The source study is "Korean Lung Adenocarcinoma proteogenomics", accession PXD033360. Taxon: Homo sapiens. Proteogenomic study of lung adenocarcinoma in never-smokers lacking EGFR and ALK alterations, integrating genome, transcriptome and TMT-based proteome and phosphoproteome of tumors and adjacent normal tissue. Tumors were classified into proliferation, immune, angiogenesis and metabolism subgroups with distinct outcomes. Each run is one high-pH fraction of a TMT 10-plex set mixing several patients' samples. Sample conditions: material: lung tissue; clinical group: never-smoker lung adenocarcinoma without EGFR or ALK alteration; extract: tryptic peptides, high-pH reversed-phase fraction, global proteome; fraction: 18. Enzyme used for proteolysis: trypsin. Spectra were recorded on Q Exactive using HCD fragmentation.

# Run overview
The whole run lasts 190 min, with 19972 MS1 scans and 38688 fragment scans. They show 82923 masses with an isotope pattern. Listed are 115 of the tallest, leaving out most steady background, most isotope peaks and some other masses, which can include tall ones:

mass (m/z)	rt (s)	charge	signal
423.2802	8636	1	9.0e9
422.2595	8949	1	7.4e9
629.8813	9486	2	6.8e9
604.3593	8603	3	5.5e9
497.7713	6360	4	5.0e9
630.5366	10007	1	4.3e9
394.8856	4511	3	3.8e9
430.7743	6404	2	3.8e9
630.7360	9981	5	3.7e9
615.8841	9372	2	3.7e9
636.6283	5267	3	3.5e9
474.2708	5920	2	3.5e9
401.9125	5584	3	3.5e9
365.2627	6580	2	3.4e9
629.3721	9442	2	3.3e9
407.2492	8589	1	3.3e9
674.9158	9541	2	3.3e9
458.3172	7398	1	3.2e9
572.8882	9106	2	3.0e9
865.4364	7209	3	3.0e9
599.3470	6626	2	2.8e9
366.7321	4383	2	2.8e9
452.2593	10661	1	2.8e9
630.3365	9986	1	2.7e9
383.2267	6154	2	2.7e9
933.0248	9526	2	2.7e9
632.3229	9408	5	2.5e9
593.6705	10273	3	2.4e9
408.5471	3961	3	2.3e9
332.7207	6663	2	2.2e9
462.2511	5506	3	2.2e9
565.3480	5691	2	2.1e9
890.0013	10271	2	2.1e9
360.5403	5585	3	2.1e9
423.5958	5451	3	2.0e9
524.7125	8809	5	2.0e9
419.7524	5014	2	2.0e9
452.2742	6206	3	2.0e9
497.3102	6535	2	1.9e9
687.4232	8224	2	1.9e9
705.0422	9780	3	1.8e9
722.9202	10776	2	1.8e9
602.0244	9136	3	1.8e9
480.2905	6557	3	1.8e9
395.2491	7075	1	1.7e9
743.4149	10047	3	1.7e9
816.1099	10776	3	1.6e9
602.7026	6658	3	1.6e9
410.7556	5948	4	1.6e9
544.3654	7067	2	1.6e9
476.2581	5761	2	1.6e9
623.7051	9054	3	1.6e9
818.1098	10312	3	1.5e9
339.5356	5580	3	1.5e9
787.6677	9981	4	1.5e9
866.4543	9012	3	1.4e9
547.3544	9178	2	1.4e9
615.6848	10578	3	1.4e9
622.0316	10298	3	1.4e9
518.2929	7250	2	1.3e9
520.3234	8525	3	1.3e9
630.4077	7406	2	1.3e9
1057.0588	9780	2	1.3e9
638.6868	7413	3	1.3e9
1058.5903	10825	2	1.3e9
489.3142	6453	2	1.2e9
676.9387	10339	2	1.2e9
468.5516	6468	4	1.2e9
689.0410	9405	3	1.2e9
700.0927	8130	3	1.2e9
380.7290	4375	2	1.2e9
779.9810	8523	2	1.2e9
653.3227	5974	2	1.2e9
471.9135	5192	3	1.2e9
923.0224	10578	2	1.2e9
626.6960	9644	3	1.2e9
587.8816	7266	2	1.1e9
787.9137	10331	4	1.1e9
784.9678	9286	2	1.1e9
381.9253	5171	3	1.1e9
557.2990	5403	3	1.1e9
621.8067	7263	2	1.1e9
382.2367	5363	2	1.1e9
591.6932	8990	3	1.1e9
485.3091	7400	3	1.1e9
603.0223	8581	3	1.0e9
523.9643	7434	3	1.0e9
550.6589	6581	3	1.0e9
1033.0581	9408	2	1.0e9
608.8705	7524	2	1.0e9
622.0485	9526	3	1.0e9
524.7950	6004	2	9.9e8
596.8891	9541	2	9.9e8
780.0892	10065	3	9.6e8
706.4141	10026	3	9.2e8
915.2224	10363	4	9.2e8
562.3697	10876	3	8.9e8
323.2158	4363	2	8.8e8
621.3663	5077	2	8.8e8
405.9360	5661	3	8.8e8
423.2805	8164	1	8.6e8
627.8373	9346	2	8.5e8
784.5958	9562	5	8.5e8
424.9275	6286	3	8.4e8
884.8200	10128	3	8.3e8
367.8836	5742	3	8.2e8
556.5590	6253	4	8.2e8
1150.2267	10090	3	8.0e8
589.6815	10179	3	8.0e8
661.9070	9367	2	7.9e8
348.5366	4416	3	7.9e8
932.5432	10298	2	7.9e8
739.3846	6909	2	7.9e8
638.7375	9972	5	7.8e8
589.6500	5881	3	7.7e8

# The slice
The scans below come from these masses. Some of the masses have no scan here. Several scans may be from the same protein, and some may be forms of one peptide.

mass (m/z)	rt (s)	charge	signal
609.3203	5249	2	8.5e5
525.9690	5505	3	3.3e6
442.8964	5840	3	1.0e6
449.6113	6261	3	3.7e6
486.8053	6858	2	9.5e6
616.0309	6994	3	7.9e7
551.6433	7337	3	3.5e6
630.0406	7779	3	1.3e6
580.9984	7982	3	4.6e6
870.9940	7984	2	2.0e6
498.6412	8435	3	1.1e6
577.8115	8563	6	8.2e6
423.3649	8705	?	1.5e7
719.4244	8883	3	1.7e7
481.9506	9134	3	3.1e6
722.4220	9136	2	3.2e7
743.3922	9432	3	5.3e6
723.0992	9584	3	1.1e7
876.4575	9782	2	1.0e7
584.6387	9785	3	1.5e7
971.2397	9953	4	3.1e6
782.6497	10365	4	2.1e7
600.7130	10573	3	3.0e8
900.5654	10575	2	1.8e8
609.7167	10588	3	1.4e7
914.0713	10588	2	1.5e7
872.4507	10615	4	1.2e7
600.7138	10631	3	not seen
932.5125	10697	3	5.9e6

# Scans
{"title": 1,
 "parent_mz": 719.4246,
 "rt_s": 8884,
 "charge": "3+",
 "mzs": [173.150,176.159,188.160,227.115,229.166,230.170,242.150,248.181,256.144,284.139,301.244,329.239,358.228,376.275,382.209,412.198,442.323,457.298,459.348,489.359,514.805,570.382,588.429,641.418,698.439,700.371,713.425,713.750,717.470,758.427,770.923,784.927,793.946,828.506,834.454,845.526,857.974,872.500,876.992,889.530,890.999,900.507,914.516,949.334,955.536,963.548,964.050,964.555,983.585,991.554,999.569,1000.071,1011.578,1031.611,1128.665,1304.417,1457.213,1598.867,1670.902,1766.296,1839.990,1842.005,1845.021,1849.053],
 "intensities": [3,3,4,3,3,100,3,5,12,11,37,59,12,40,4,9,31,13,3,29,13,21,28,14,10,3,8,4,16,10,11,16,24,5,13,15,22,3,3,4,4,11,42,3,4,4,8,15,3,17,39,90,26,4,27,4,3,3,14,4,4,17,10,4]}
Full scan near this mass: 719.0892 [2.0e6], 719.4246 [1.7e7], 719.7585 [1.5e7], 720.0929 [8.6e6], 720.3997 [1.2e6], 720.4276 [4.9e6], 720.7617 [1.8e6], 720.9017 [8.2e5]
Rank 1: [TMT6plex]-VLQAGSSRPWQEVLK[TMT6plex], 0.99
Source protein: Angiotensin-converting enzyme (ACE, P12821)
Peaks accounted for:
- 230.170: intact tag
- 242.150: internal LQ
- 256.144: internal PW-CO
- 284.139: internal PW
- 301.244: a1
- 329.239: b1
- 376.275: y1
- 412.198: internal PWQ
- 442.323: b2
- 489.359: y2
- 514.805: b8²⁺
- 570.382: b3
- 588.429: y3
- 641.418: b4
- 698.439: b5
- 713.425: prec-H2O³⁺
- 713.750: prec-NH3³⁺
- 717.470: y4
- 758.427: y11²⁺
- 784.927: b12²⁺
- 793.946: y12²⁺
- 828.506: y5-NH3
- 834.454: b13²⁺
- 845.526: y5
- 857.974: y13²⁺
- 872.500: b7
- 890.999: b14²⁺
- 914.516: y14²⁺
- 1011.578: b8-NH3
- 1031.611: y6
- 1128.665: y7

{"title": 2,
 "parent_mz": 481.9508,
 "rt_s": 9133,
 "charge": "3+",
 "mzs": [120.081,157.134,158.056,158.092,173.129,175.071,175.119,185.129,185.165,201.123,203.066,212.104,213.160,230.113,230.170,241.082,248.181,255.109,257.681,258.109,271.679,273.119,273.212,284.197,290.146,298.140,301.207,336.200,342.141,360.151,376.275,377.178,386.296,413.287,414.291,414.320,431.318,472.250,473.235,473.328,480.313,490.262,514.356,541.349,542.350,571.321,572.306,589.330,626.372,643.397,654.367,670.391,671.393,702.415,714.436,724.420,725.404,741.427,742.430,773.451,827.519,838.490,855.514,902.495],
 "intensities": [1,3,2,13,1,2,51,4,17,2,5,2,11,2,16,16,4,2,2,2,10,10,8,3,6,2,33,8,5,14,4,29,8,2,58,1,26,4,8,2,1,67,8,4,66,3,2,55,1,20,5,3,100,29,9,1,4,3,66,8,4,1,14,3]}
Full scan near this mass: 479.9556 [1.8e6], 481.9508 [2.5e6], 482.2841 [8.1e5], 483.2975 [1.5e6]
Rank 1: [TMT6plex]-ALQEALVLSDR, 0.99
Source protein: Thymidine phosphorylase (TYMP, P19971)
Peaks accounted for:
- 157.134: internal AL-CO
- 158.092: y1-NH3
- 173.129: internal LS-CO
- 175.071: internal SD-CO
- 175.119: y1
- 185.129: internal AL
- 185.165: internal LV-CO
- 201.123: internal LS
- 203.066: internal SD
- 213.160: internal LV
- 230.113: internal QE-CO
- 230.170: intact tag
- 258.109: internal QE
- 273.119: y2-NH3
- 273.212: a1
- 284.197: internal ALV
- 290.146: y2
- 301.207: b1
- 360.151: y3-NH3
- 377.178: y3
- 386.296: a2
- 414.291: b2
- 472.250: y4-H2O
- 473.235: y4-NH3
- 490.262: y4
- 514.356: a3
- 542.350: b3
- 571.321: y5-H2O
- 572.306: y5-NH3
- 589.330: y5
- 643.397: a4
- 654.367: b4-NH3
- 671.393: b4
- 702.415: y6
- 714.436: a5
- 724.420: b5-H2O
- 725.404: b5-NH3
- 742.430: b5
- 773.451: y7
- 827.519: a6
- 838.490: b6-NH3
- 855.514: b6
- 902.495: y8

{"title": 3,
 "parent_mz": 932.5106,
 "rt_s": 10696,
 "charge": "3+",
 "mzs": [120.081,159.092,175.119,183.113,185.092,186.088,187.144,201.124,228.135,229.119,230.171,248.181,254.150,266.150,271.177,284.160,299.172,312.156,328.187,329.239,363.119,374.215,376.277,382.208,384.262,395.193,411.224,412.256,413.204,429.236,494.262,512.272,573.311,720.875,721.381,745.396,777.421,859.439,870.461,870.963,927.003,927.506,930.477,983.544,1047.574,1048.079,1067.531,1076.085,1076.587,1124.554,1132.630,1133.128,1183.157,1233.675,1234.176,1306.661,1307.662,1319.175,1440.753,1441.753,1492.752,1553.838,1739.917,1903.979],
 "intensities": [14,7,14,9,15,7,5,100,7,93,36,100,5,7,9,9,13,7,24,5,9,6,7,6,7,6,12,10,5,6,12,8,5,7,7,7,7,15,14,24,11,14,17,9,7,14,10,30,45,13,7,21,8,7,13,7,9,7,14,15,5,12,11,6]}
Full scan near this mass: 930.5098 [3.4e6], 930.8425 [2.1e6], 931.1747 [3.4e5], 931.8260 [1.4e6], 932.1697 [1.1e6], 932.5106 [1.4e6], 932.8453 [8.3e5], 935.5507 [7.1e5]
Rank 1: [TMT6plex]-DLVTTLGGALLWLSGHAGTQAQGAAR via the M+2 peak, 0.85; alternatively something unlisted, 0.15
Source protein: Thymidine phosphorylase (TYMP, P19971)
Peaks accounted for:
- 159.092: imm(W)
- 175.119: y1
- 230.171: intact tag
- 374.215: y4
- 573.311: y6
- 859.439: y9
- 930.477: y10
- 1067.531: y11
- 1124.554: y12
- 1306.661: y14-H2O
- 1307.662: y14-H2O 13C
- 1492.752: y15-H2O
- 1903.979: y20-H2O

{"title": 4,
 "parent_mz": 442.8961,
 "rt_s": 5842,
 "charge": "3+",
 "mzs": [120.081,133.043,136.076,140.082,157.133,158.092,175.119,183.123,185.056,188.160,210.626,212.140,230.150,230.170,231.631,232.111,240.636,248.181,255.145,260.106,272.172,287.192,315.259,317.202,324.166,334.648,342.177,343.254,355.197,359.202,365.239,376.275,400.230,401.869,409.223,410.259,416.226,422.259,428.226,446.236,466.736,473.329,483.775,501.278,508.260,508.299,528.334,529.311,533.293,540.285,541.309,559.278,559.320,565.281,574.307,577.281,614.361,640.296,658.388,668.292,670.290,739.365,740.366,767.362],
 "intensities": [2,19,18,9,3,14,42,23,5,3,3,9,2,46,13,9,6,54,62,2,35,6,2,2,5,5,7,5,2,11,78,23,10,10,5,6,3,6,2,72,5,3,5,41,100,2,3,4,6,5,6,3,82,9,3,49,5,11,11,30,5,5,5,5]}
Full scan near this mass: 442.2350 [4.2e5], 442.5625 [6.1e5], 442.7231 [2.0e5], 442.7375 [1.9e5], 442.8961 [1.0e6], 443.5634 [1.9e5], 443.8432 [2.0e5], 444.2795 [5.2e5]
Rank 1: [TMT6plex]-YDC[Carbamidomethyl]VISSPR via the M+1 peak, 0.99
Source protein: Multifunctional procollagen lysine hydroxylase and glycosyltransferase LH3 (PLOD3, O60568)
Peaks accounted for:
- 133.043: imm(C(cam))
- 136.076: imm(Y)
- 158.092: y1-NH3
- 175.119: y1
- 230.170: intact tag
- 232.111: internal C[Carbamidomethyl]V-CO
- 255.145: y2-NH3
- 260.106: internal C[Carbamidomethyl]V
- 272.172: y2
- 342.177: y3-NH3
- 359.202: y3
- 365.239: a1
- 428.226: y4-H2O
- 446.236: y4
- 508.260: b2
- 541.309: y5-H2O
- 559.320: y5
- 640.296: a3
- 658.388: y6
- 668.292: b3
- 739.365: a4
- 740.366: a4 13C
- 767.362: b4

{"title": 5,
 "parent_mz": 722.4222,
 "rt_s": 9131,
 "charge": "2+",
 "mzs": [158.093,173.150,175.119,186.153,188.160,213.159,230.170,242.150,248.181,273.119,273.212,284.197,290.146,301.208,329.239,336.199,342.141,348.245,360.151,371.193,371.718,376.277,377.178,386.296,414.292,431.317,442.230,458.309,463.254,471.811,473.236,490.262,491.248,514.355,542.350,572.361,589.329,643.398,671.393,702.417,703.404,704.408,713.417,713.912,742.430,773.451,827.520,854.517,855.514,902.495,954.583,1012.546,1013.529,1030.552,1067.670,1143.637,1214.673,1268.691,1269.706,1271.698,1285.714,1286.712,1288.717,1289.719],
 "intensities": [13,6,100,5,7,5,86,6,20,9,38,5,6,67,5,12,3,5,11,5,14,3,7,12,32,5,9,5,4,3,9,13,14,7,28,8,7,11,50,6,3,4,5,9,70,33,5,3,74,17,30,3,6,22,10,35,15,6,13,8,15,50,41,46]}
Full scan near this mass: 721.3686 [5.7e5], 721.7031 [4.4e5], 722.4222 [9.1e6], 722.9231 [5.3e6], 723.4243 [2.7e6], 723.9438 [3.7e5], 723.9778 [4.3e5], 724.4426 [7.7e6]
Same neutral mass as scan 2, in a different charge state and at about the same time. The peaks in common include that scan's y1, y2, y3, y4, y5, y6, y7 and y8.
Rank 1: [TMT6plex]-ALQEALVLSDR, 0.99
Source protein: Thymidine phosphorylase (TYMP, P19971)
Peaks accounted for:
- 158.093: y1-NH3
- 175.119: y1
- 213.159: internal LV
- 230.170: intact tag
- 242.150: internal LQ
- 273.119: y2-NH3
- 273.212: a1
- 284.197: internal ALV
- 290.146: y2
- 301.208: b1
- 360.151: y3-NH3
- 371.193: internal LQE
- 377.178: y3
- 386.296: a2
- 414.292: b2
- 442.230: internal LQEA
- 473.236: y4-NH3
- 490.262: y4
- 514.355: a3
- 542.350: b3
- 589.329: y5
- 643.398: a4
- 671.393: b4
- 702.417: y6
- 713.417: prec-H2O²⁺
- 713.912: prec-NH3²⁺
- 742.430: b5
- 773.451: y7
- 827.520: a6
- 855.514: b6
- 902.495: y8
- 954.583: b7
- 1012.546: y9-H2O
- 1013.529: y9-NH3
- 1030.552: y9
- 1067.670: b8
- 1143.637: y10

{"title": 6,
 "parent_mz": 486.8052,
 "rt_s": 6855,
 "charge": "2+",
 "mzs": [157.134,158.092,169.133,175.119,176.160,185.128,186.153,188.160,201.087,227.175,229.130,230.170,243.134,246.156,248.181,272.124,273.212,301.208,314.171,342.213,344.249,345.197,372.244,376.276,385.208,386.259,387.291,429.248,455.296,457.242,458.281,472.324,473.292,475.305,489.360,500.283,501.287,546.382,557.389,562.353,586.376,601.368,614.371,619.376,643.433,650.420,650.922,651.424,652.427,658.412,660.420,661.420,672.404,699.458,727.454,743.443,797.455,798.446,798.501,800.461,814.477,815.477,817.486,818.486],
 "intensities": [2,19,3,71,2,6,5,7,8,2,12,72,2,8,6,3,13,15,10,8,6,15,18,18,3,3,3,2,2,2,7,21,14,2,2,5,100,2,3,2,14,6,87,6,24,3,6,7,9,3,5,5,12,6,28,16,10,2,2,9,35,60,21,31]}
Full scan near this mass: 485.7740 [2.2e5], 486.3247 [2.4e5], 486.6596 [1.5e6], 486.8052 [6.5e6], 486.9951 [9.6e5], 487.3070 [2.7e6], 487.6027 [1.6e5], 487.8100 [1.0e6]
Rank 1: [TMT6plex]-AAEILAR, 0.75; alternatively [TMT6plex]-AAELLAR, 0.25
Mass alone cannot separate the I and L versions.
Source protein: Sodium/potassium-transporting ATPase subunit alpha-1 (ATP1A1, P05023) (or a close relative)
Peaks accounted for, assuming the first:
- 157.134: internal LA-CO
- 158.092: y1-NH3
- 175.119: y1
- 185.128: internal LA
- 201.087: internal AE
- 227.175: internal IL
- 229.130: y2-NH3
- 230.170: intact tag
- 243.134: internal EI
- 246.156: y2
- 273.212: a1
- 301.208: b1
- 314.171: internal AEI
- 342.213: y3-NH3
- 344.249: a2
- 372.244: b2
- 455.296: y4-NH3
- 472.324: y4
- 473.292: a3
- 501.287: b3
- 586.376: a4
- 601.368: y5
- 614.371: b4
- 672.404: y6
- 699.458: a5
- 727.454: b5

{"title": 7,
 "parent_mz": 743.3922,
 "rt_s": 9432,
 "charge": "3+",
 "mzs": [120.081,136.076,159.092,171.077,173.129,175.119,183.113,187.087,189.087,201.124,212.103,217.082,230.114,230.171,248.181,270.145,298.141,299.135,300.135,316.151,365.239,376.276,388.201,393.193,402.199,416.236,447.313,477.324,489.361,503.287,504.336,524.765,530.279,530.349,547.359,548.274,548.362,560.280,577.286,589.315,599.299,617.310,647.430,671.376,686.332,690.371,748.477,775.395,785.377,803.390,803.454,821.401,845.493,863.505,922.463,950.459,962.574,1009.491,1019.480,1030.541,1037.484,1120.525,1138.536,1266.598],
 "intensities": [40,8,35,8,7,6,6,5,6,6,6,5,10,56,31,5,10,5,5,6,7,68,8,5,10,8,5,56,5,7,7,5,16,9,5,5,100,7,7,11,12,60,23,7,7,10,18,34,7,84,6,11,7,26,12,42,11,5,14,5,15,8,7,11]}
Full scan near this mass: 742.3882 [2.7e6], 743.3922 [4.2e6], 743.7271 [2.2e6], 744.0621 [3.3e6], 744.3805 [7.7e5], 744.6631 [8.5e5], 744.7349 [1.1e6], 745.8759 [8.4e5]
Rank 1: [TMT6plex]-GENSWFSTQVDTVATK[TMT6plex], 0.99
Source protein: Amino acid transporter heavy chain SLC3A2 (SLC3A2, P08195)
Peaks accounted for:
- 120.081: imm(F)
- 159.092: imm(W)
- 171.077: internal ST-H2O
- 173.129: internal TV-CO
- 183.113: internal TV-H2O
- 189.087: internal ST
- 201.124: internal TV
- 212.103: internal TQ-H2O
- 217.082: internal DT
- 230.114: internal TQ
- 230.171: intact tag
- 298.141: internal VDT-H2O
- 316.151: internal VDT
- 376.276: y1
- 416.236: b2
- 477.324: y2
- 530.279: b3
- 530.349: y3-H2O
- 548.362: y3
- 589.315: a4
- 599.299: b4-H2O
- 617.310: b4
- 647.430: y4
- 748.477: y5
- 775.395: a5
- 785.377: b5-H2O
- 803.390: b5
- 845.493: y6-H2O
- 863.505: y6
- 922.463: a6
- 950.459: b6
- 962.574: y7
- 1009.491: a7
- 1019.480: b7-H2O
- 1037.484: b7
- 1120.525: b8-H2O
- 1138.536: b8
- 1266.598: b9

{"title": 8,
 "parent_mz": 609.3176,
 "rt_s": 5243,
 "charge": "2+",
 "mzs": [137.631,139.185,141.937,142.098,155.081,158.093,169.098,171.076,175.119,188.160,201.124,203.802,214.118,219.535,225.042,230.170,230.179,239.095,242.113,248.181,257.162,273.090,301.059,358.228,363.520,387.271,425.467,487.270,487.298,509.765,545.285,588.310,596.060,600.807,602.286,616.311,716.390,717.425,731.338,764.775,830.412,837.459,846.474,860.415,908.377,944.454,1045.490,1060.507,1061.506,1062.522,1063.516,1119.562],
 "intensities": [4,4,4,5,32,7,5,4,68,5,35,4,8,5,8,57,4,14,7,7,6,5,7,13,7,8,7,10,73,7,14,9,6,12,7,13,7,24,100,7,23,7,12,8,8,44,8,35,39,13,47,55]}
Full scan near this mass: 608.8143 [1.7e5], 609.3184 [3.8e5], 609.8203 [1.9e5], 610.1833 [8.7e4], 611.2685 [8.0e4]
Rank 1: [TMT6plex]-QEEDVNVR, 0.99
Source protein: Nibrin (NBN, O60934)
Peaks accounted for:
- 158.093: y1-NH3
- 175.119: y1
- 214.118: internal VN
- 230.170: intact tag
- 257.162: y2-NH3
- 358.228: b1
- 487.270: b2
- 487.298: y4
- 588.310: a3
- 600.807: prec-NH3²⁺
- 616.311: b3
- 731.338: b4
- 830.412: b5
- 860.415: y7
- 944.454: b6

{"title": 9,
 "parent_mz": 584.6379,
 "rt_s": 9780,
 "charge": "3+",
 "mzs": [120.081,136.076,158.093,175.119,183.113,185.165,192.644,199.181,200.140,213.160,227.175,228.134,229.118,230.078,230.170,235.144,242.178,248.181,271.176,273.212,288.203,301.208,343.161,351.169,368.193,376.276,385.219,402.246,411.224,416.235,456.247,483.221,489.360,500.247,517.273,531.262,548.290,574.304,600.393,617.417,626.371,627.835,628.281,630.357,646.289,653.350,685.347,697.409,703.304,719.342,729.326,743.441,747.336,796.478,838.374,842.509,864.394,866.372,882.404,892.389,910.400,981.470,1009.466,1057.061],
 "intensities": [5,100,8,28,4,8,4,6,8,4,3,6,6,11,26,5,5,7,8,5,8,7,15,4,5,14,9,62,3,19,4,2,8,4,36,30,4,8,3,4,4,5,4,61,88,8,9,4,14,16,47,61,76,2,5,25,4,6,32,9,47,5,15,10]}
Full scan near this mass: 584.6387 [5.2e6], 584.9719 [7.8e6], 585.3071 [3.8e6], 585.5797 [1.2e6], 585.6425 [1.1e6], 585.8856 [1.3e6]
Rank 1: [TMT6plex]-ADDDTYVILDNLR, 0.99
Source protein: Glycoprotein-N-acetylgalactosamine 3-beta-galactosyltransferase 1 (C1GALT1, Q9NS00)
Peaks accounted for:
- 136.076: imm(Y)
- 158.093: y1-NH3
- 175.119: y1
- 185.165: internal VI-CO
- 199.181: internal IL-CO
- 200.140: internal NL-CO
- 213.160: internal VI
- 227.175: internal IL
- 228.134: internal NL
- 229.118: internal LD
- 230.078: internal DN
- 230.170: intact tag
- 271.176: y2-NH3
- 273.212: a1
- 288.203: y2
- 301.208: b1
- 343.161: internal LDN
- 385.219: y3-NH3
- 402.246: y3
- 416.235: b2
- 456.247: internal ILDN
- 500.247: y4-NH3
- 517.273: y4
- 531.262: b3
- 628.281: b4-H2O
- 630.357: y5
- 646.289: b4
- 719.342: a5
- 729.326: b5-H2O
- 743.441: y6
- 747.336: b5
- 842.509: y7
- 882.404: a6
- 892.389: b6-H2O
- 910.400: b6
- 981.470: a7
- 1009.466: b7

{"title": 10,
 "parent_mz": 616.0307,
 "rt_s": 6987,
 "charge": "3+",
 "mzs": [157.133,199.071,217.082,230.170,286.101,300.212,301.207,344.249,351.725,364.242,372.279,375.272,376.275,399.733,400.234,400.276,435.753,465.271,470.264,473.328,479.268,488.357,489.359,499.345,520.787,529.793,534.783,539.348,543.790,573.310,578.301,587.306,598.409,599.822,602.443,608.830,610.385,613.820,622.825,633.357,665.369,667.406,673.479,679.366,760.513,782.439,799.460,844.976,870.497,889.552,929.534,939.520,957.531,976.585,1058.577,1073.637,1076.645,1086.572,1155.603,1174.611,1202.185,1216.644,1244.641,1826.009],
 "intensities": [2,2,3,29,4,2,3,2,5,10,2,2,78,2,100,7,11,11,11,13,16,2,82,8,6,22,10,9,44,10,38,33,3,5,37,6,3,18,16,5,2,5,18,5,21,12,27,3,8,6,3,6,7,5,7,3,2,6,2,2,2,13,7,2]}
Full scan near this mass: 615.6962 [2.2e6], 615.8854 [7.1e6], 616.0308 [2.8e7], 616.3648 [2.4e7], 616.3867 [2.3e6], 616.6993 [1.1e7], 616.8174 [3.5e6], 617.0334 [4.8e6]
Rank 1: [TMT6plex]-RAVAGDASESALLK[TMT6plex], 0.99
Source protein: Sodium/potassium-transporting ATPase subunit alpha-1 (ATP1A1, P05023)
Peaks accounted for:
- 199.071: internal SE-H2O
- 217.082: internal SE
- 230.170: intact tag
- 376.275: y1
- 400.234: b6²⁺
- 435.753: b7²⁺
- 470.264: b8-H2O²⁺
- 479.268: b8²⁺
- 489.359: y2
- 534.783: b9-H2O²⁺
- 539.348: b3-NH3
- 543.790: b9²⁺
- 573.310: y9-NH3²⁺
- 578.301: b10-H2O²⁺
- 587.306: b10²⁺
- 602.443: y3
- 610.385: b4-NH3
- 613.820: b11-H2O²⁺
- 622.825: b11²⁺
- 667.406: b5-NH3
- 673.479: y4
- 679.366: b12²⁺
- 760.513: y5
- 782.439: b6-NH3
- 799.460: b6
- 870.497: b7
- 889.552: y6
- 929.534: a8
- 939.520: b8-H2O
- 957.531: b8
- 976.585: y7
- 1058.577: a9
- 1086.572: b9
- 1155.603: b10-H2O
- 1216.644: a11
- 1244.641: b11

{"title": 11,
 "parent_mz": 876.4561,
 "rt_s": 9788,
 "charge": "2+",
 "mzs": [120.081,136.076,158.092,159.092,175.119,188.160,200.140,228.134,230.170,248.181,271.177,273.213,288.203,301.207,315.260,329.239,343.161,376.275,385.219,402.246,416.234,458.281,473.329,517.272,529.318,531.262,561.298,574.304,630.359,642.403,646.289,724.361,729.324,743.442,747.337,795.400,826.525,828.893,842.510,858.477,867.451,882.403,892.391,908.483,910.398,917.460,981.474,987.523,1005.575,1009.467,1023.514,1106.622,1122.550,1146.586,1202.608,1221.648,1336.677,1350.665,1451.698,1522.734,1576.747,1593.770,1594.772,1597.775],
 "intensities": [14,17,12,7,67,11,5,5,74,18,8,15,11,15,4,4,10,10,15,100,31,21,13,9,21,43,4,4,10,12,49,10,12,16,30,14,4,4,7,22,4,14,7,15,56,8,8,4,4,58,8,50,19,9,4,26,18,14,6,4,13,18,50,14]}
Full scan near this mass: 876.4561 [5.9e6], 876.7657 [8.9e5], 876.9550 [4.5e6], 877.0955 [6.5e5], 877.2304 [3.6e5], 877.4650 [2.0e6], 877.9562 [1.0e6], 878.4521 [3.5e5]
The same neutral mass as scan 9, in a different charge state and at about the same time. Shared peaks include scan 9's b7, y1, y2, y3, y4, y5, y6 and y7.
Rank 1: [TMT6plex]-ADDDTYVILDNLR, 0.99
Source protein: Glycoprotein-N-acetylgalactosamine 3-beta-galactosyltransferase 1 (C1GALT1, Q9NS00)
Peaks accounted for:
- 136.076: imm(Y)
- 158.092: y1-NH3
- 175.119: y1
- 200.140: internal NL-CO
- 228.134: internal NL
- 230.170: intact tag
- 271.177: y2-NH3
- 273.213: a1
- 288.203: y2
- 301.207: b1
- 343.161: internal LDN
- 385.219: y3-NH3
- 402.246: y3
- 416.234: b2
- 517.272: y4
- 531.262: b3
- 630.359: y5
- 646.289: b4
- 729.324: b5-H2O
- 743.442: y6
- 747.337: b5
- 842.510: y7
- 867.451: prec-H2O²⁺
- 882.403: a6
- 892.391: b6-H2O
- 910.398: b6
- 981.474: a7
- 1005.575: y8
- 1009.467: b7
- 1106.622: y9
- 1122.550: b8
- 1221.648: y10
- 1336.677: y11
- 1350.665: b10
- 1451.698: y12

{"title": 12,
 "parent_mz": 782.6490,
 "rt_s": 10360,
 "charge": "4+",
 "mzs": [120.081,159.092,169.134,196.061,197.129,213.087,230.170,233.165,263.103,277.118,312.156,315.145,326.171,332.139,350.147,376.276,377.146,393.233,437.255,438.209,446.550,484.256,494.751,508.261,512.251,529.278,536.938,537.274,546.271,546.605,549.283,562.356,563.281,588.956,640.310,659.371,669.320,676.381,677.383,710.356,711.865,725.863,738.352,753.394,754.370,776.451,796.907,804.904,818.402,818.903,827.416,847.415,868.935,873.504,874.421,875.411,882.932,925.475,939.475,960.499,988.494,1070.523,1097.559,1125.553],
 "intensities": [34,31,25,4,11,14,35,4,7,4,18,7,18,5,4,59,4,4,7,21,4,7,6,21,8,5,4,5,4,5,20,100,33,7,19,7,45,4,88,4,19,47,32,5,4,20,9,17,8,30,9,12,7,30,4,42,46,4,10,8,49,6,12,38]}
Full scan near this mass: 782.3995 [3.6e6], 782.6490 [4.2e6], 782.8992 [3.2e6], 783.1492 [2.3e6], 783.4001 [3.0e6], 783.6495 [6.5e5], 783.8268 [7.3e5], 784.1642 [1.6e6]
Rank 1: [TMT6plex]-YDTEHLHPDLWQIFDNPVDWK[TMT6plex] via the M+1 peak, 0.99
Source protein: Multifunctional procollagen lysine hydroxylase and glycosyltransferase LH3 (PLOD3, O60568)
Peaks accounted for:
- 120.081: imm(F)
- 159.092: imm(W)
- 169.134: internal PV-CO
- 197.129: internal PV
- 213.087: internal PD
- 230.170: intact tag
- 263.103: internal FD
- 312.156: internal PVD
- 315.145: internal WQ
- 326.171: internal PDL
- 350.147: internal HPD
- 376.276: y1
- 377.146: internal FDN
- 393.233: b1
- 437.255: y5²⁺
- 438.209: b5²⁺
- 446.550: b9³⁺
- 494.751: b6²⁺
- 508.261: b2
- 512.251: internal PDLW
- 546.271: b11³⁺
- 546.605: b11³⁺ 13C
- 562.356: y2
- 563.281: b7²⁺
- 588.956: b12³⁺
- 640.310: internal PDLWQ
- 659.371: y3-H2O
- 669.320: b9²⁺
- 677.383: y3
- 710.356: a4
- 725.863: b10²⁺
- 738.352: b4
- 753.394: internal PDLWQI
- 776.451: y4
- 818.903: b11²⁺
- 847.415: a5
- 873.504: y5
- 874.421: b12-NH3²⁺
- 875.411: b5
- 882.932: b12²⁺
- 939.475: b13²⁺
- 960.499: a6
- 988.494: b6
- 1070.523: b15²⁺
- 1097.559: a7
- 1125.553: b7

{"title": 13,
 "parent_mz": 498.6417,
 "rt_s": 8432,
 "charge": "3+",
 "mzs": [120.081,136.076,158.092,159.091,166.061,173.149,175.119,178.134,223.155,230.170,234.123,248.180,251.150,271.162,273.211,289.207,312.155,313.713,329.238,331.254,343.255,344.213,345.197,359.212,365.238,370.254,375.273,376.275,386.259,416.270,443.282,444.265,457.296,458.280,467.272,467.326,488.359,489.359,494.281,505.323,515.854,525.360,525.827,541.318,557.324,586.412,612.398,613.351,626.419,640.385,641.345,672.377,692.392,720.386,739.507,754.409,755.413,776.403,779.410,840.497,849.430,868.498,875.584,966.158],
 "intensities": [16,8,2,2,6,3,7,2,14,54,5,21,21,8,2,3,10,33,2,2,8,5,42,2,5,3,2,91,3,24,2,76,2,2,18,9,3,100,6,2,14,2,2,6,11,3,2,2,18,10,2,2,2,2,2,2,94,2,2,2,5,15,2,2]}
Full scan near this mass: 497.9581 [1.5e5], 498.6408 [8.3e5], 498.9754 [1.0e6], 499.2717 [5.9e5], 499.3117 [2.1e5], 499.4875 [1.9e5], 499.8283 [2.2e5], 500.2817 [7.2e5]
Rank 1: [TMT6plex]-DVPVDLHLK[TMT6plex], 0.99
Source protein: BBSome complex member BBS2 (BBS2, Q9BXC9)
Peaks accounted for:
- 223.155: internal LH-CO
- 230.170: intact tag
- 251.150: internal LH
- 312.155: internal PVD
- 313.713: y3²⁺
- 345.197: b1
- 370.254: y4²⁺
- 376.275: y1
- 416.270: a2
- 444.265: b2
- 489.359: y2
- 494.281: b7-H2O²⁺
- 525.827: y7²⁺
- 541.318: b3
- 626.419: y3
- 640.385: b4
- 739.507: y4
- 755.413: b5
- 840.497: a6
- 868.498: b6

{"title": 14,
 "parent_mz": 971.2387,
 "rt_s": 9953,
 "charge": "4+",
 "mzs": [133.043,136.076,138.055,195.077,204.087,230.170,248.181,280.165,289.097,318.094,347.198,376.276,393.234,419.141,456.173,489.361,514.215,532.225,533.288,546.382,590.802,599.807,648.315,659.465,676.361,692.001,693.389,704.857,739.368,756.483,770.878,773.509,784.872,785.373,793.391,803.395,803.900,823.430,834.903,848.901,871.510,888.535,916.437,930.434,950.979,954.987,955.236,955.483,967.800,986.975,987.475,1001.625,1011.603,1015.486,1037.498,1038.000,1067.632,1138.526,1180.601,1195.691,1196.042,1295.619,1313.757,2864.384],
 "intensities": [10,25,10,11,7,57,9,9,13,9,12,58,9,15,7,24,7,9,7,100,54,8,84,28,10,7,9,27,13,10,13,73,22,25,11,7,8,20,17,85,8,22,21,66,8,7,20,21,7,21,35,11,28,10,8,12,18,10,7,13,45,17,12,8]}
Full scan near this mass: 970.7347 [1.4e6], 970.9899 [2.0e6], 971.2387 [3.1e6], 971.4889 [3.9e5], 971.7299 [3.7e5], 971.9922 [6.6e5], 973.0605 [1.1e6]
Rank 1: [TMT6plex]-YGSRFPQDDLC[Carbamidomethyl]QYITSDDLTQM[Oxidation]LDNLGLK[TMT6plex] via the M+1 peak, 0.98
Source protein: Histamine N-methyltransferase (HNMT, P50135)
Peaks accounted for:
- 133.043: imm(C(cam))
- 136.076: imm(Y)
- 230.170: intact tag
- 289.097: internal C[Carbamidomethyl]Q
- 318.094: internal SDD
- 347.198: b4²⁺
- 376.276: y1
- 393.234: b1
- 419.141: internal TSDD
- 456.173: internal PQDD
- 489.361: y2
- 533.288: b7²⁺
- 546.382: y3
- 590.802: b8²⁺
- 648.315: b9²⁺
- 659.465: y4
- 676.361: b4-NH3
- 693.389: b4
- 704.857: b10²⁺
- 756.483: y5-NH3
- 773.509: y5
- 784.872: b11²⁺
- 785.373: b11²⁺ 13C
- 823.430: b5-NH3
- 848.901: b12²⁺
- 871.510: y6-NH3
- 888.535: y6
- 930.434: b13²⁺
- 954.987: y15²⁺
- 955.483: y15²⁺ 13C
- 986.975: b14²⁺
- 987.475: b14²⁺ 13C
- 1001.625: y7
- 1037.498: b15²⁺
- 1038.000: b15²⁺ 13C
- 1138.526: b17²⁺
- 1180.601: b8
- 1196.042: b18²⁺
- 1295.619: b9
- 1313.757: y10-CH4SO

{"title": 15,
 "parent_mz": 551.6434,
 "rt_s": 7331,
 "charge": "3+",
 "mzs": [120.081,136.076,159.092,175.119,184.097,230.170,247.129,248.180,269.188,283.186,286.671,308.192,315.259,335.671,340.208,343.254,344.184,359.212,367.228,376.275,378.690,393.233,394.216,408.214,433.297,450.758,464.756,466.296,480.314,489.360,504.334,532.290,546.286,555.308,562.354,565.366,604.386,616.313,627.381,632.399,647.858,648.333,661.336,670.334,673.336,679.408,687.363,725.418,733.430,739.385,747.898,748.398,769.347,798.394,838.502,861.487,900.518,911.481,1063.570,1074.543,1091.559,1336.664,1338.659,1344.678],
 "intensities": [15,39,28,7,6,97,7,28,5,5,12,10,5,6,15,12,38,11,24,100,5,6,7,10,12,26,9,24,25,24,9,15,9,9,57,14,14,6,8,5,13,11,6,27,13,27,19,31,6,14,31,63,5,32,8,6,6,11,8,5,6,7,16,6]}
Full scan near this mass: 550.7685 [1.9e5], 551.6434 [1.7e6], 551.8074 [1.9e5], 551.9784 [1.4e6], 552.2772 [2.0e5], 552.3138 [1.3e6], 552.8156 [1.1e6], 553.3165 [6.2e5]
Rank 1: [TMT6plex]-EGRDQLYWK[TMT6plex], 0.99
Source protein: Glycoprotein-N-acetylgalactosamine 3-beta-galactosyltransferase 1 (C1GALT1, Q9NS00)
Peaks accounted for:
- 136.076: imm(Y)
- 159.092: imm(W)
- 230.170: intact tag
- 286.671: b3²⁺
- 335.671: b4-NH3²⁺
- 344.184: b4²⁺
- 359.212: b1
- 376.275: y1
- 408.214: b5²⁺
- 464.756: b6²⁺
- 532.290: y6-H2O²⁺
- 546.286: b7²⁺
- 555.308: b3-NH3
- 562.354: y2
- 647.858: y8²⁺
- 670.334: b4-NH3
- 687.363: b4
- 725.418: y3
- 798.394: b5-NH3
- 838.502: y4
- 911.481: b6-NH3
- 1063.570: y6-H2O
- 1074.543: b7-NH3
- 1091.559: b7

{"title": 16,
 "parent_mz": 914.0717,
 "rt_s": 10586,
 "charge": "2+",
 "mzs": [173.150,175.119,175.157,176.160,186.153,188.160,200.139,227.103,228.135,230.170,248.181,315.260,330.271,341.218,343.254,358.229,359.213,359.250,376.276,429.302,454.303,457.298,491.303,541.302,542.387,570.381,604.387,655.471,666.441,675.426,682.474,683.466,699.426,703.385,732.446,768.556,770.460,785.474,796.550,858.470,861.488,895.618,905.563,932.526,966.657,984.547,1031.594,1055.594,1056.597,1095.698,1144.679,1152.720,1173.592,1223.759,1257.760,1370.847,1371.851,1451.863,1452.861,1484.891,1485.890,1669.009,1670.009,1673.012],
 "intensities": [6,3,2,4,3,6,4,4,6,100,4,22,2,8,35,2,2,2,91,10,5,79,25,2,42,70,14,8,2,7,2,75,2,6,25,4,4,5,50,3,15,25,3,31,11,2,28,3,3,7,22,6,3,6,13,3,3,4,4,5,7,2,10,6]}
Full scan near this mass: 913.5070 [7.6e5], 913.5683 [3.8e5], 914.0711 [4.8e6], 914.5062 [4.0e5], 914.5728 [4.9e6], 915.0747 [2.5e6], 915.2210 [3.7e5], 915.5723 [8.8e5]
Rank 1: [TMT6plex]-LNIIIVAEGAIDK[TMT6plex], 0.99
Source protein: ATP-dependent 6-phosphofructokinase, muscle type (PFKM, P08237)
Peaks accounted for:
- 200.139: internal NI-CO
- 228.135: internal NI
- 230.170: intact tag
- 315.260: a1
- 341.218: internal NII
- 343.254: b1
- 359.250: y1-NH3
- 376.276: y1
- 429.302: a2
- 454.303: internal NIII
- 457.298: b2
- 491.303: y2
- 542.387: a3
- 570.381: b3
- 604.387: y3
- 655.471: a4
- 666.441: b4-NH3
- 675.426: y4
- 683.466: b4
- 732.446: y5
- 768.556: a5
- 796.550: b5
- 861.488: y6
- 895.618: b6
- 905.563: prec-NH3²⁺
- 932.526: y7
- 966.657: b7
- 1031.594: y8
- 1095.698: b8
- 1144.679: y9
- 1152.720: b9
- 1223.759: b10
- 1257.760: y10
- 1370.847: y11
- 1371.851: y11 13C
- 1451.863: b12
- 1452.861: b12 13C
- 1484.891: y12
- 1485.890: y12 13C

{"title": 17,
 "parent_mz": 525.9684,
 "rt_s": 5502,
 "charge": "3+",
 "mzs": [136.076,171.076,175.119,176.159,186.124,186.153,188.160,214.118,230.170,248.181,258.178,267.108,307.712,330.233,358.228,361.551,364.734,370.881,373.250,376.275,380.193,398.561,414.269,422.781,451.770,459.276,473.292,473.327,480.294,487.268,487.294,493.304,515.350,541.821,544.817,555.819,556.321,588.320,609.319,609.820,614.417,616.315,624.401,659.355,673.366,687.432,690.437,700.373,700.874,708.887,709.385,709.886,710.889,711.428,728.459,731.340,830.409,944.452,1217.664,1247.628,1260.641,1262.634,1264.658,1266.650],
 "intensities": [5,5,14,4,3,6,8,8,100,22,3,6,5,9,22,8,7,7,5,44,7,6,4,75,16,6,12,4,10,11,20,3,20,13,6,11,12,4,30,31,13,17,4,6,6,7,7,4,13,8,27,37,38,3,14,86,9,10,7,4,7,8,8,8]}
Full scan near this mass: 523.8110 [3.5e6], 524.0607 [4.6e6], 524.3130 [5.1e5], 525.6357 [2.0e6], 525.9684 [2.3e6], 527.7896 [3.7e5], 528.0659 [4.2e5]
Rank 1: [TMT6plex]-QEEDVNVRK[TMT6plex] via the M+1 peak, 0.99
Source protein: Nibrin (NBN, O60934)
Peaks accounted for:
- 186.124: internal VN-CO
- 214.118: internal VN
- 230.170: intact tag
- 258.178: y2-NH3²⁺
- 307.712: y3-NH3²⁺
- 330.233: a1
- 358.228: b1
- 364.734: y4-NH3²⁺
- 373.250: y4²⁺
- 376.275: y1
- 414.269: y5-NH3²⁺
- 422.781: y5²⁺
- 459.276: a2
- 480.294: y6²⁺
- 487.268: b2
- 515.350: y2-NH3
- 544.817: y7²⁺
- 588.320: a3
- 614.417: y3-NH3
- 616.315: b3
- 728.459: y4-NH3
- 731.340: b4
- 830.409: b5
- 944.452: b6
- 1217.664: y8

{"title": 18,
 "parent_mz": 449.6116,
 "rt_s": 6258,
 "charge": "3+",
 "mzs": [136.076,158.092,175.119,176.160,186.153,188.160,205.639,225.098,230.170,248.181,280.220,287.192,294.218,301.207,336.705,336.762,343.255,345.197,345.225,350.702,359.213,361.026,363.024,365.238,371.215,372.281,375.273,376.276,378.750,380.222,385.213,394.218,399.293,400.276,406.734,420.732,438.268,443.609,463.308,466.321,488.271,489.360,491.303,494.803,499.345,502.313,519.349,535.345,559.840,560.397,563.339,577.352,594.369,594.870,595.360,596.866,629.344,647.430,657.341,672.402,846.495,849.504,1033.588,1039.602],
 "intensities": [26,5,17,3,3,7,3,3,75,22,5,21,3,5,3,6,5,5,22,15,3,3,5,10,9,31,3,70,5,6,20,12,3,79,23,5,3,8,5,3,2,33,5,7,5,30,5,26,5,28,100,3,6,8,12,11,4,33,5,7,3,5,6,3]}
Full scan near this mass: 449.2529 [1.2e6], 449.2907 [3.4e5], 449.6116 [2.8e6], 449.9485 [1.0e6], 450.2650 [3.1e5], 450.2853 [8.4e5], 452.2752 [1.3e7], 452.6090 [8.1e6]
Rank 1: [TMT6plex]-GIYHSALK[TMT6plex], 0.99
Source protein: Focadhesin (FOCAD, Q5VW36)
Peaks accounted for:
- 136.076: imm(Y)
- 225.098: internal HS
- 230.170: intact tag
- 287.192: b1
- 350.702: b4²⁺
- 372.281: a2
- 376.276: y1
- 385.213: b5-H2O²⁺
- 394.218: b5²⁺
- 400.276: b2
- 420.732: b6-H2O²⁺
- 443.609: prec-H2O³⁺
- 489.360: y2
- 535.345: a3
- 560.397: y3
- 563.339: b3
- 647.430: y4

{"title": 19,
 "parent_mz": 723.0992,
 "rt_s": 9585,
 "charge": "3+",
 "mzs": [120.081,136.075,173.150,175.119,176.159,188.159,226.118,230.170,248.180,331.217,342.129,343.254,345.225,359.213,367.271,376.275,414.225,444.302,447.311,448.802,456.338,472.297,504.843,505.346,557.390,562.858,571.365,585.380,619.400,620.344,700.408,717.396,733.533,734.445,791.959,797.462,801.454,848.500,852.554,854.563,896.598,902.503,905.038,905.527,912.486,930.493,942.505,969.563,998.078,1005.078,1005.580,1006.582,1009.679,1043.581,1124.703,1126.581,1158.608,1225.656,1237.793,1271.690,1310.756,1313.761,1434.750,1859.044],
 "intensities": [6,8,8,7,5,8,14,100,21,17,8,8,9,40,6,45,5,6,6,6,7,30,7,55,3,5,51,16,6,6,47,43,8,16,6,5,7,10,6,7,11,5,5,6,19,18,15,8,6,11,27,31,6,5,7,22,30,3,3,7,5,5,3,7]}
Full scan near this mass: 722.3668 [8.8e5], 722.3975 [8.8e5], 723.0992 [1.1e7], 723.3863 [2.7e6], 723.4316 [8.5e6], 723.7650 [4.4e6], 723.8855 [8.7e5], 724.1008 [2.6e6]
Rank 1: [TMT6plex]-ELLDTELDLYK[TMT6plex]K[TMT6plex], 0.99
Source protein: RNA-binding protein 26 (RBM26, Q5T8P6)
Peaks accounted for:
- 136.075: imm(Y)
- 230.170: intact tag
- 331.217: a1
- 359.213: b1
- 367.271: y2²⁺
- 376.275: y1
- 444.302: a2
- 448.802: y3²⁺
- 472.297: b2
- 505.346: y4²⁺
- 557.390: a3
- 562.858: y5²⁺
- 585.380: b3
- 619.400: y6²⁺
- 700.408: b4
- 733.533: y2
- 734.445: y8²⁺
- 791.959: y9²⁺
- 801.454: b5
- 848.500: y10²⁺
- 896.598: y3
- 902.503: a6
- 905.038: y11²⁺
- 912.486: b6-H2O
- 930.493: b6
- 1009.679: y4
- 1043.581: b7
- 1124.703: y5
- 1158.608: b8
- 1237.793: y6
- 1271.690: b9
- 1434.750: b10

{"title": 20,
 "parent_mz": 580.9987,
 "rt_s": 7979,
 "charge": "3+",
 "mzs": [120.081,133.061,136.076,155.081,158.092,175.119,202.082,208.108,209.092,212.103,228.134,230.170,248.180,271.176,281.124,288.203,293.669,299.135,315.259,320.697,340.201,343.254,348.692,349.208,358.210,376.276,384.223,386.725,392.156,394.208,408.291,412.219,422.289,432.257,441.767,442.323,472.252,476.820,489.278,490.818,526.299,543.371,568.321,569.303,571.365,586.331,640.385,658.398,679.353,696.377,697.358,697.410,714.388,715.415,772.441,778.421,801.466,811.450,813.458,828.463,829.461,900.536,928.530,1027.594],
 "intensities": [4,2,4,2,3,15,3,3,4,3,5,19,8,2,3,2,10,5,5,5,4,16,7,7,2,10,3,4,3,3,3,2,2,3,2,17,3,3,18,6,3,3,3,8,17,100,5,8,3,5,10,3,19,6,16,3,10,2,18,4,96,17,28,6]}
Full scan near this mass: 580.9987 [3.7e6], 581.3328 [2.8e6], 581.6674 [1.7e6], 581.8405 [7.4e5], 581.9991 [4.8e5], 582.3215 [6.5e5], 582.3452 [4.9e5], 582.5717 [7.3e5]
Rank 1: [TMT6plex]-VVESGGGLVQPGGSLR, 0.90
Peaks accounted for:
- 155.081: internal PG
- 158.092: y1-NH3
- 175.119: y1
- 202.082: internal SGG
- 212.103: internal PGG
- 228.134: internal VQ
- 230.170: intact tag
- 271.176: y2-NH3
- 288.203: y2
- 293.669: y6²⁺
- 299.135: internal PGGS
- 348.692: y7-H2O²⁺
- 358.210: y3-NH3
- 412.219: internal PGGSL
- 432.257: y4
- 472.252: y5-NH3
- 489.278: y5
- 568.321: y6-H2O
- 569.303: y6-NH3
- 586.331: y6
- 696.377: y7-H2O
- 697.358: y7-NH3
- 714.388: y7
- 813.458: y8
- 900.536: a8
- 928.530: b8
- 1027.594: b9

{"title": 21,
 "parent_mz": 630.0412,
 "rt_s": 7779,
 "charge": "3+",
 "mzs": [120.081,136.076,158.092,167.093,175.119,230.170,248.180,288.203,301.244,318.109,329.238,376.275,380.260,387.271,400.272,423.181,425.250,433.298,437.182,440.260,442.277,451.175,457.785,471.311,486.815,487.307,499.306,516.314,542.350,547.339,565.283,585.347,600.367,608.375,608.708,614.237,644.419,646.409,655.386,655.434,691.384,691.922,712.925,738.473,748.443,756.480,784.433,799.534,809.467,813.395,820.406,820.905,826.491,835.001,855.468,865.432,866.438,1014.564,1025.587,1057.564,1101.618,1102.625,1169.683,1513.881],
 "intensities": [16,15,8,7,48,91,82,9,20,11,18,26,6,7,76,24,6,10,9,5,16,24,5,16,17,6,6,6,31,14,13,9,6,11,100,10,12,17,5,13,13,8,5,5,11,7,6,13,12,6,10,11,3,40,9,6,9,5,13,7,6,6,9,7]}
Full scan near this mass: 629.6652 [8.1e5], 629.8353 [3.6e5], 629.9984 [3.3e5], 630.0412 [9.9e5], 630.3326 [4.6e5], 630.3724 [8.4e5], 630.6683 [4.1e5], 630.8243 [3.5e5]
Rank 1: [TMT6plex]-VAAALTAM[Oxidation]DK[TMT6plex]PLGR, 0.98
Source protein: Thymidine phosphorylase (TYMP, P19971)
Peaks accounted for:
- 158.092: y1-NH3
- 175.119: y1
- 230.170: intact tag
- 301.244: a1
- 329.238: b1
- 400.272: b2
- 425.250: y4-NH3
- 442.277: y4
- 457.785: y6²⁺
- 471.311: b3
- 542.350: b4
- 608.708: prec-CH4SO³⁺
- 655.434: b5
- 738.473: b6-H2O
- 756.480: b6
- 799.534: y5
- 1025.587: b9-CH4SO
- 1169.683: y9-CH4SO

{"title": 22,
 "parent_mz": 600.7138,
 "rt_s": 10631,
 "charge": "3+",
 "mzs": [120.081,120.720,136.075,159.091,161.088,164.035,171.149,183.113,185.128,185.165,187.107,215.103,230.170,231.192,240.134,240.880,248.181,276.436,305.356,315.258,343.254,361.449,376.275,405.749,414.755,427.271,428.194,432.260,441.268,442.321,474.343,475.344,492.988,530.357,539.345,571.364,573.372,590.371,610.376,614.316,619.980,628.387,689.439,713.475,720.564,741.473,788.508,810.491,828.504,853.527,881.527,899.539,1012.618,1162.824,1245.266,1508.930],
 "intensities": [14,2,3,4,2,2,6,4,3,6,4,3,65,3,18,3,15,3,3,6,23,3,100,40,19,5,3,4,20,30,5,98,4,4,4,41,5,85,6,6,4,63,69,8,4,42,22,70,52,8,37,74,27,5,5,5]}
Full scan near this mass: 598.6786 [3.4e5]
Rank 1: [TMT6plex]-LVEGLSALVVDVK[TMT6plex], 0.99
Source protein: Thymidine phosphorylase (TYMP, P19971)
Peaks accounted for:
- 185.128: internal AL
- 187.107: internal VD-CO
- 215.103: internal VD
- 230.170: intact tag
- 315.258: a1
- 343.254: b1
- 376.275: y1
- 442.321: b2
- 475.344: y2
- 571.364: b3
- 590.371: y3
- 610.376: b4-H2O
- 628.387: b4
- 689.439: y4
- 713.475: a5
- 741.473: b5
- 788.508: y5
- 810.491: b6-H2O
- 828.504: b6
- 881.527: b7-H2O
- 899.539: b7
- 1012.618: b8

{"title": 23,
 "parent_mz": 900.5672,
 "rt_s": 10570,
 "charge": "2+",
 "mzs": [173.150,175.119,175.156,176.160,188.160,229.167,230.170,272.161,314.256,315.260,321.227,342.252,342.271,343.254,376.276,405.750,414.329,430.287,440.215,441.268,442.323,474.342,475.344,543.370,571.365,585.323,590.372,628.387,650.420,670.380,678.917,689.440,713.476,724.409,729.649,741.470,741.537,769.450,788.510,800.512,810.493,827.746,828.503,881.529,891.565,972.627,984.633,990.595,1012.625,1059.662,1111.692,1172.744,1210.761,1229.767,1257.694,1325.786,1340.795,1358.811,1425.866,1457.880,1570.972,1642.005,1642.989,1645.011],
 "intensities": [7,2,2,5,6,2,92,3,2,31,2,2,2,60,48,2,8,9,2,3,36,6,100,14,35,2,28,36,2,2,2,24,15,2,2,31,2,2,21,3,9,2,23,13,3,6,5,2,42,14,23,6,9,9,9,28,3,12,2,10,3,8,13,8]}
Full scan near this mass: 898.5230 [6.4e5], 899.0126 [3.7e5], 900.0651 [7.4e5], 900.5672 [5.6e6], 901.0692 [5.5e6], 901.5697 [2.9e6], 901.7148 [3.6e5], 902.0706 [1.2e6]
Same neutral mass as scan 22, at another charge. Shared peaks include scan 22's b5, b6, b8, y1, y2, y3, y4 and y5.
Rank 1: [TMT6plex]-LVEGLSALVVDVK[TMT6plex], 0.99
Source protein: Thymidine phosphorylase (TYMP, P19971)
Peaks accounted for:
- 230.170: intact tag
- 272.161: internal LSA
- 315.260: a1
- 343.254: b1
- 376.276: y1
- 414.329: a2
- 442.323: b2
- 475.344: y2
- 543.370: a3
- 571.365: b3
- 590.372: y3
- 628.387: b4
- 689.440: y4
- 713.476: a5
- 741.470: b5
- 788.510: y5
- 800.512: a6
- 810.493: b6-H2O
- 828.503: b6
- 881.529: b7-H2O
- 891.565: prec-H2O²⁺
- 972.627: y7
- 984.633: a8
- 1012.625: b8
- 1059.662: y8
- 1111.692: b9
- 1172.744: y9
- 1210.761: b10
- 1229.767: y10
- 1325.786: b11
- 1340.795: y11-H2O
- 1358.811: y11
- 1457.880: y12

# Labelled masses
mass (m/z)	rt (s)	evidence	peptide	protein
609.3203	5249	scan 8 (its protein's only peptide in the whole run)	[TMT6plex]-QEEDVNVR	NBN (rests on one peptide)
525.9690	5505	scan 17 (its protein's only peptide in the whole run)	[TMT6plex]-QEEDVNVRK[TMT6plex] via the M+1 peak	NBN (rests on one peptide)
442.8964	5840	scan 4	[TMT6plex]-YDC[Carbamidomethyl]VISSPR via the M+1 peak	PLOD3
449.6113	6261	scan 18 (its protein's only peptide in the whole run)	[TMT6plex]-GIYHSALK[TMT6plex]	FOCAD (rests on one peptide)
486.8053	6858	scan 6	[TMT6plex]-AAEILAR (I or L uncertain)	ATP1A1 (or a close relative)
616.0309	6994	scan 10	[TMT6plex]-RAVAGDASESALLK[TMT6plex]	ATP1A1
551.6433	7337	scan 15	[TMT6plex]-EGRDQLYWK[TMT6plex]	C1GALT1
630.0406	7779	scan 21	[TMT6plex]-VAAALTAM[Oxidation]DK[TMT6plex]PLGR	TYMP
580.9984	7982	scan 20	[TMT6plex]-VVESGGGLVQPGGSLR	-
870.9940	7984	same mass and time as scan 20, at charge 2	[TMT6plex]-VVESGGGLVQPGGSLR	-
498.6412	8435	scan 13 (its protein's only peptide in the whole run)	[TMT6plex]-DVPVDLHLK[TMT6plex]	BBS2 (rests on one peptide)
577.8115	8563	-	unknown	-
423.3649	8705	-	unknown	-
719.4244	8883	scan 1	[TMT6plex]-VLQAGSSRPWQEVLK[TMT6plex]	ACE
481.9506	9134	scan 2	[TMT6plex]-ALQEALVLSDR	TYMP
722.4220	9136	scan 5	[TMT6plex]-ALQEALVLSDR	TYMP
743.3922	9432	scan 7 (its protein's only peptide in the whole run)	[TMT6plex]-GENSWFSTQVDTVATK[TMT6plex]	SLC3A2 (rests on one peptide)
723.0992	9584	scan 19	[TMT6plex]-ELLDTELDLYK[TMT6plex]K[TMT6plex]	RBM26
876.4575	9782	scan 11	[TMT6plex]-ADDDTYVILDNLR	C1GALT1
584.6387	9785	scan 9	[TMT6plex]-ADDDTYVILDNLR	C1GALT1
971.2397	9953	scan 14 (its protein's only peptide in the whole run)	[TMT6plex]-YGSRFPQDDLC[Carbamidomethyl]QYITSDDLTQM[Oxidation]LDNLGLK[TMT6plex] via the M+1 peak	HNMT (rests on one peptide)
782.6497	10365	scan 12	[TMT6plex]-YDTEHLHPDLWQIFDNPVDWK[TMT6plex] via the M+1 peak	PLOD3
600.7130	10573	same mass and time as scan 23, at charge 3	[TMT6plex]-LVEGLSALVVDVK[TMT6plex]	TYMP
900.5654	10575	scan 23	[TMT6plex]-LVEGLSALVVDVK[TMT6plex]	TYMP
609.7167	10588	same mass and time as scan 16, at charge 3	[TMT6plex]-LNIIIVAEGAIDK[TMT6plex]	PFKM
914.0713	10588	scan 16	[TMT6plex]-LNIIIVAEGAIDK[TMT6plex]	PFKM
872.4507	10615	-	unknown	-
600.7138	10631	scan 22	[TMT6plex]-LVEGLSALVVDVK[TMT6plex]	TYMP
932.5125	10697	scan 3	[TMT6plex]-DLVTTLGGALLWLSGHAGTQAQGAAR via the M+2 peak	TYMP

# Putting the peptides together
- Scans 2, 3, 5, 21, 22 and 23: 4 peptides of Thymidine phosphorylase (TYMP, P19971). These scans cover residues 223-235, 266-279, 304-329 and 454-464 of its 482 residues.
- Scans 4 and 12: 2 peptides of Multifunctional procollagen lysine hydroxylase and glycosyltransferase LH3 (PLOD3, O60568). These scans cover residues 521-541 and 696-704 of its 738 residues.
- Scans 6 and 10: 2 peptides of Sodium/potassium-transporting ATPase subunit alpha-1 (ATP1A1, P05023). These scans cover residues 68-74 and 445-458 of its 1023 residues. 1 of the peptides could also come from a close relative.
- Scans 8 and 17: 2 peptides of Nibrin (NBN, O60934). These scans cover residues 583-591 of its 754 residues.
- Scans 9, 11 and 15: 2 peptides of Glycoprotein-N-acetylgalactosamine 3-beta-galactosyltransferase 1 (C1GALT1, Q9NS00). These scans cover residues 138-146 and 168-180 of its 363 residues.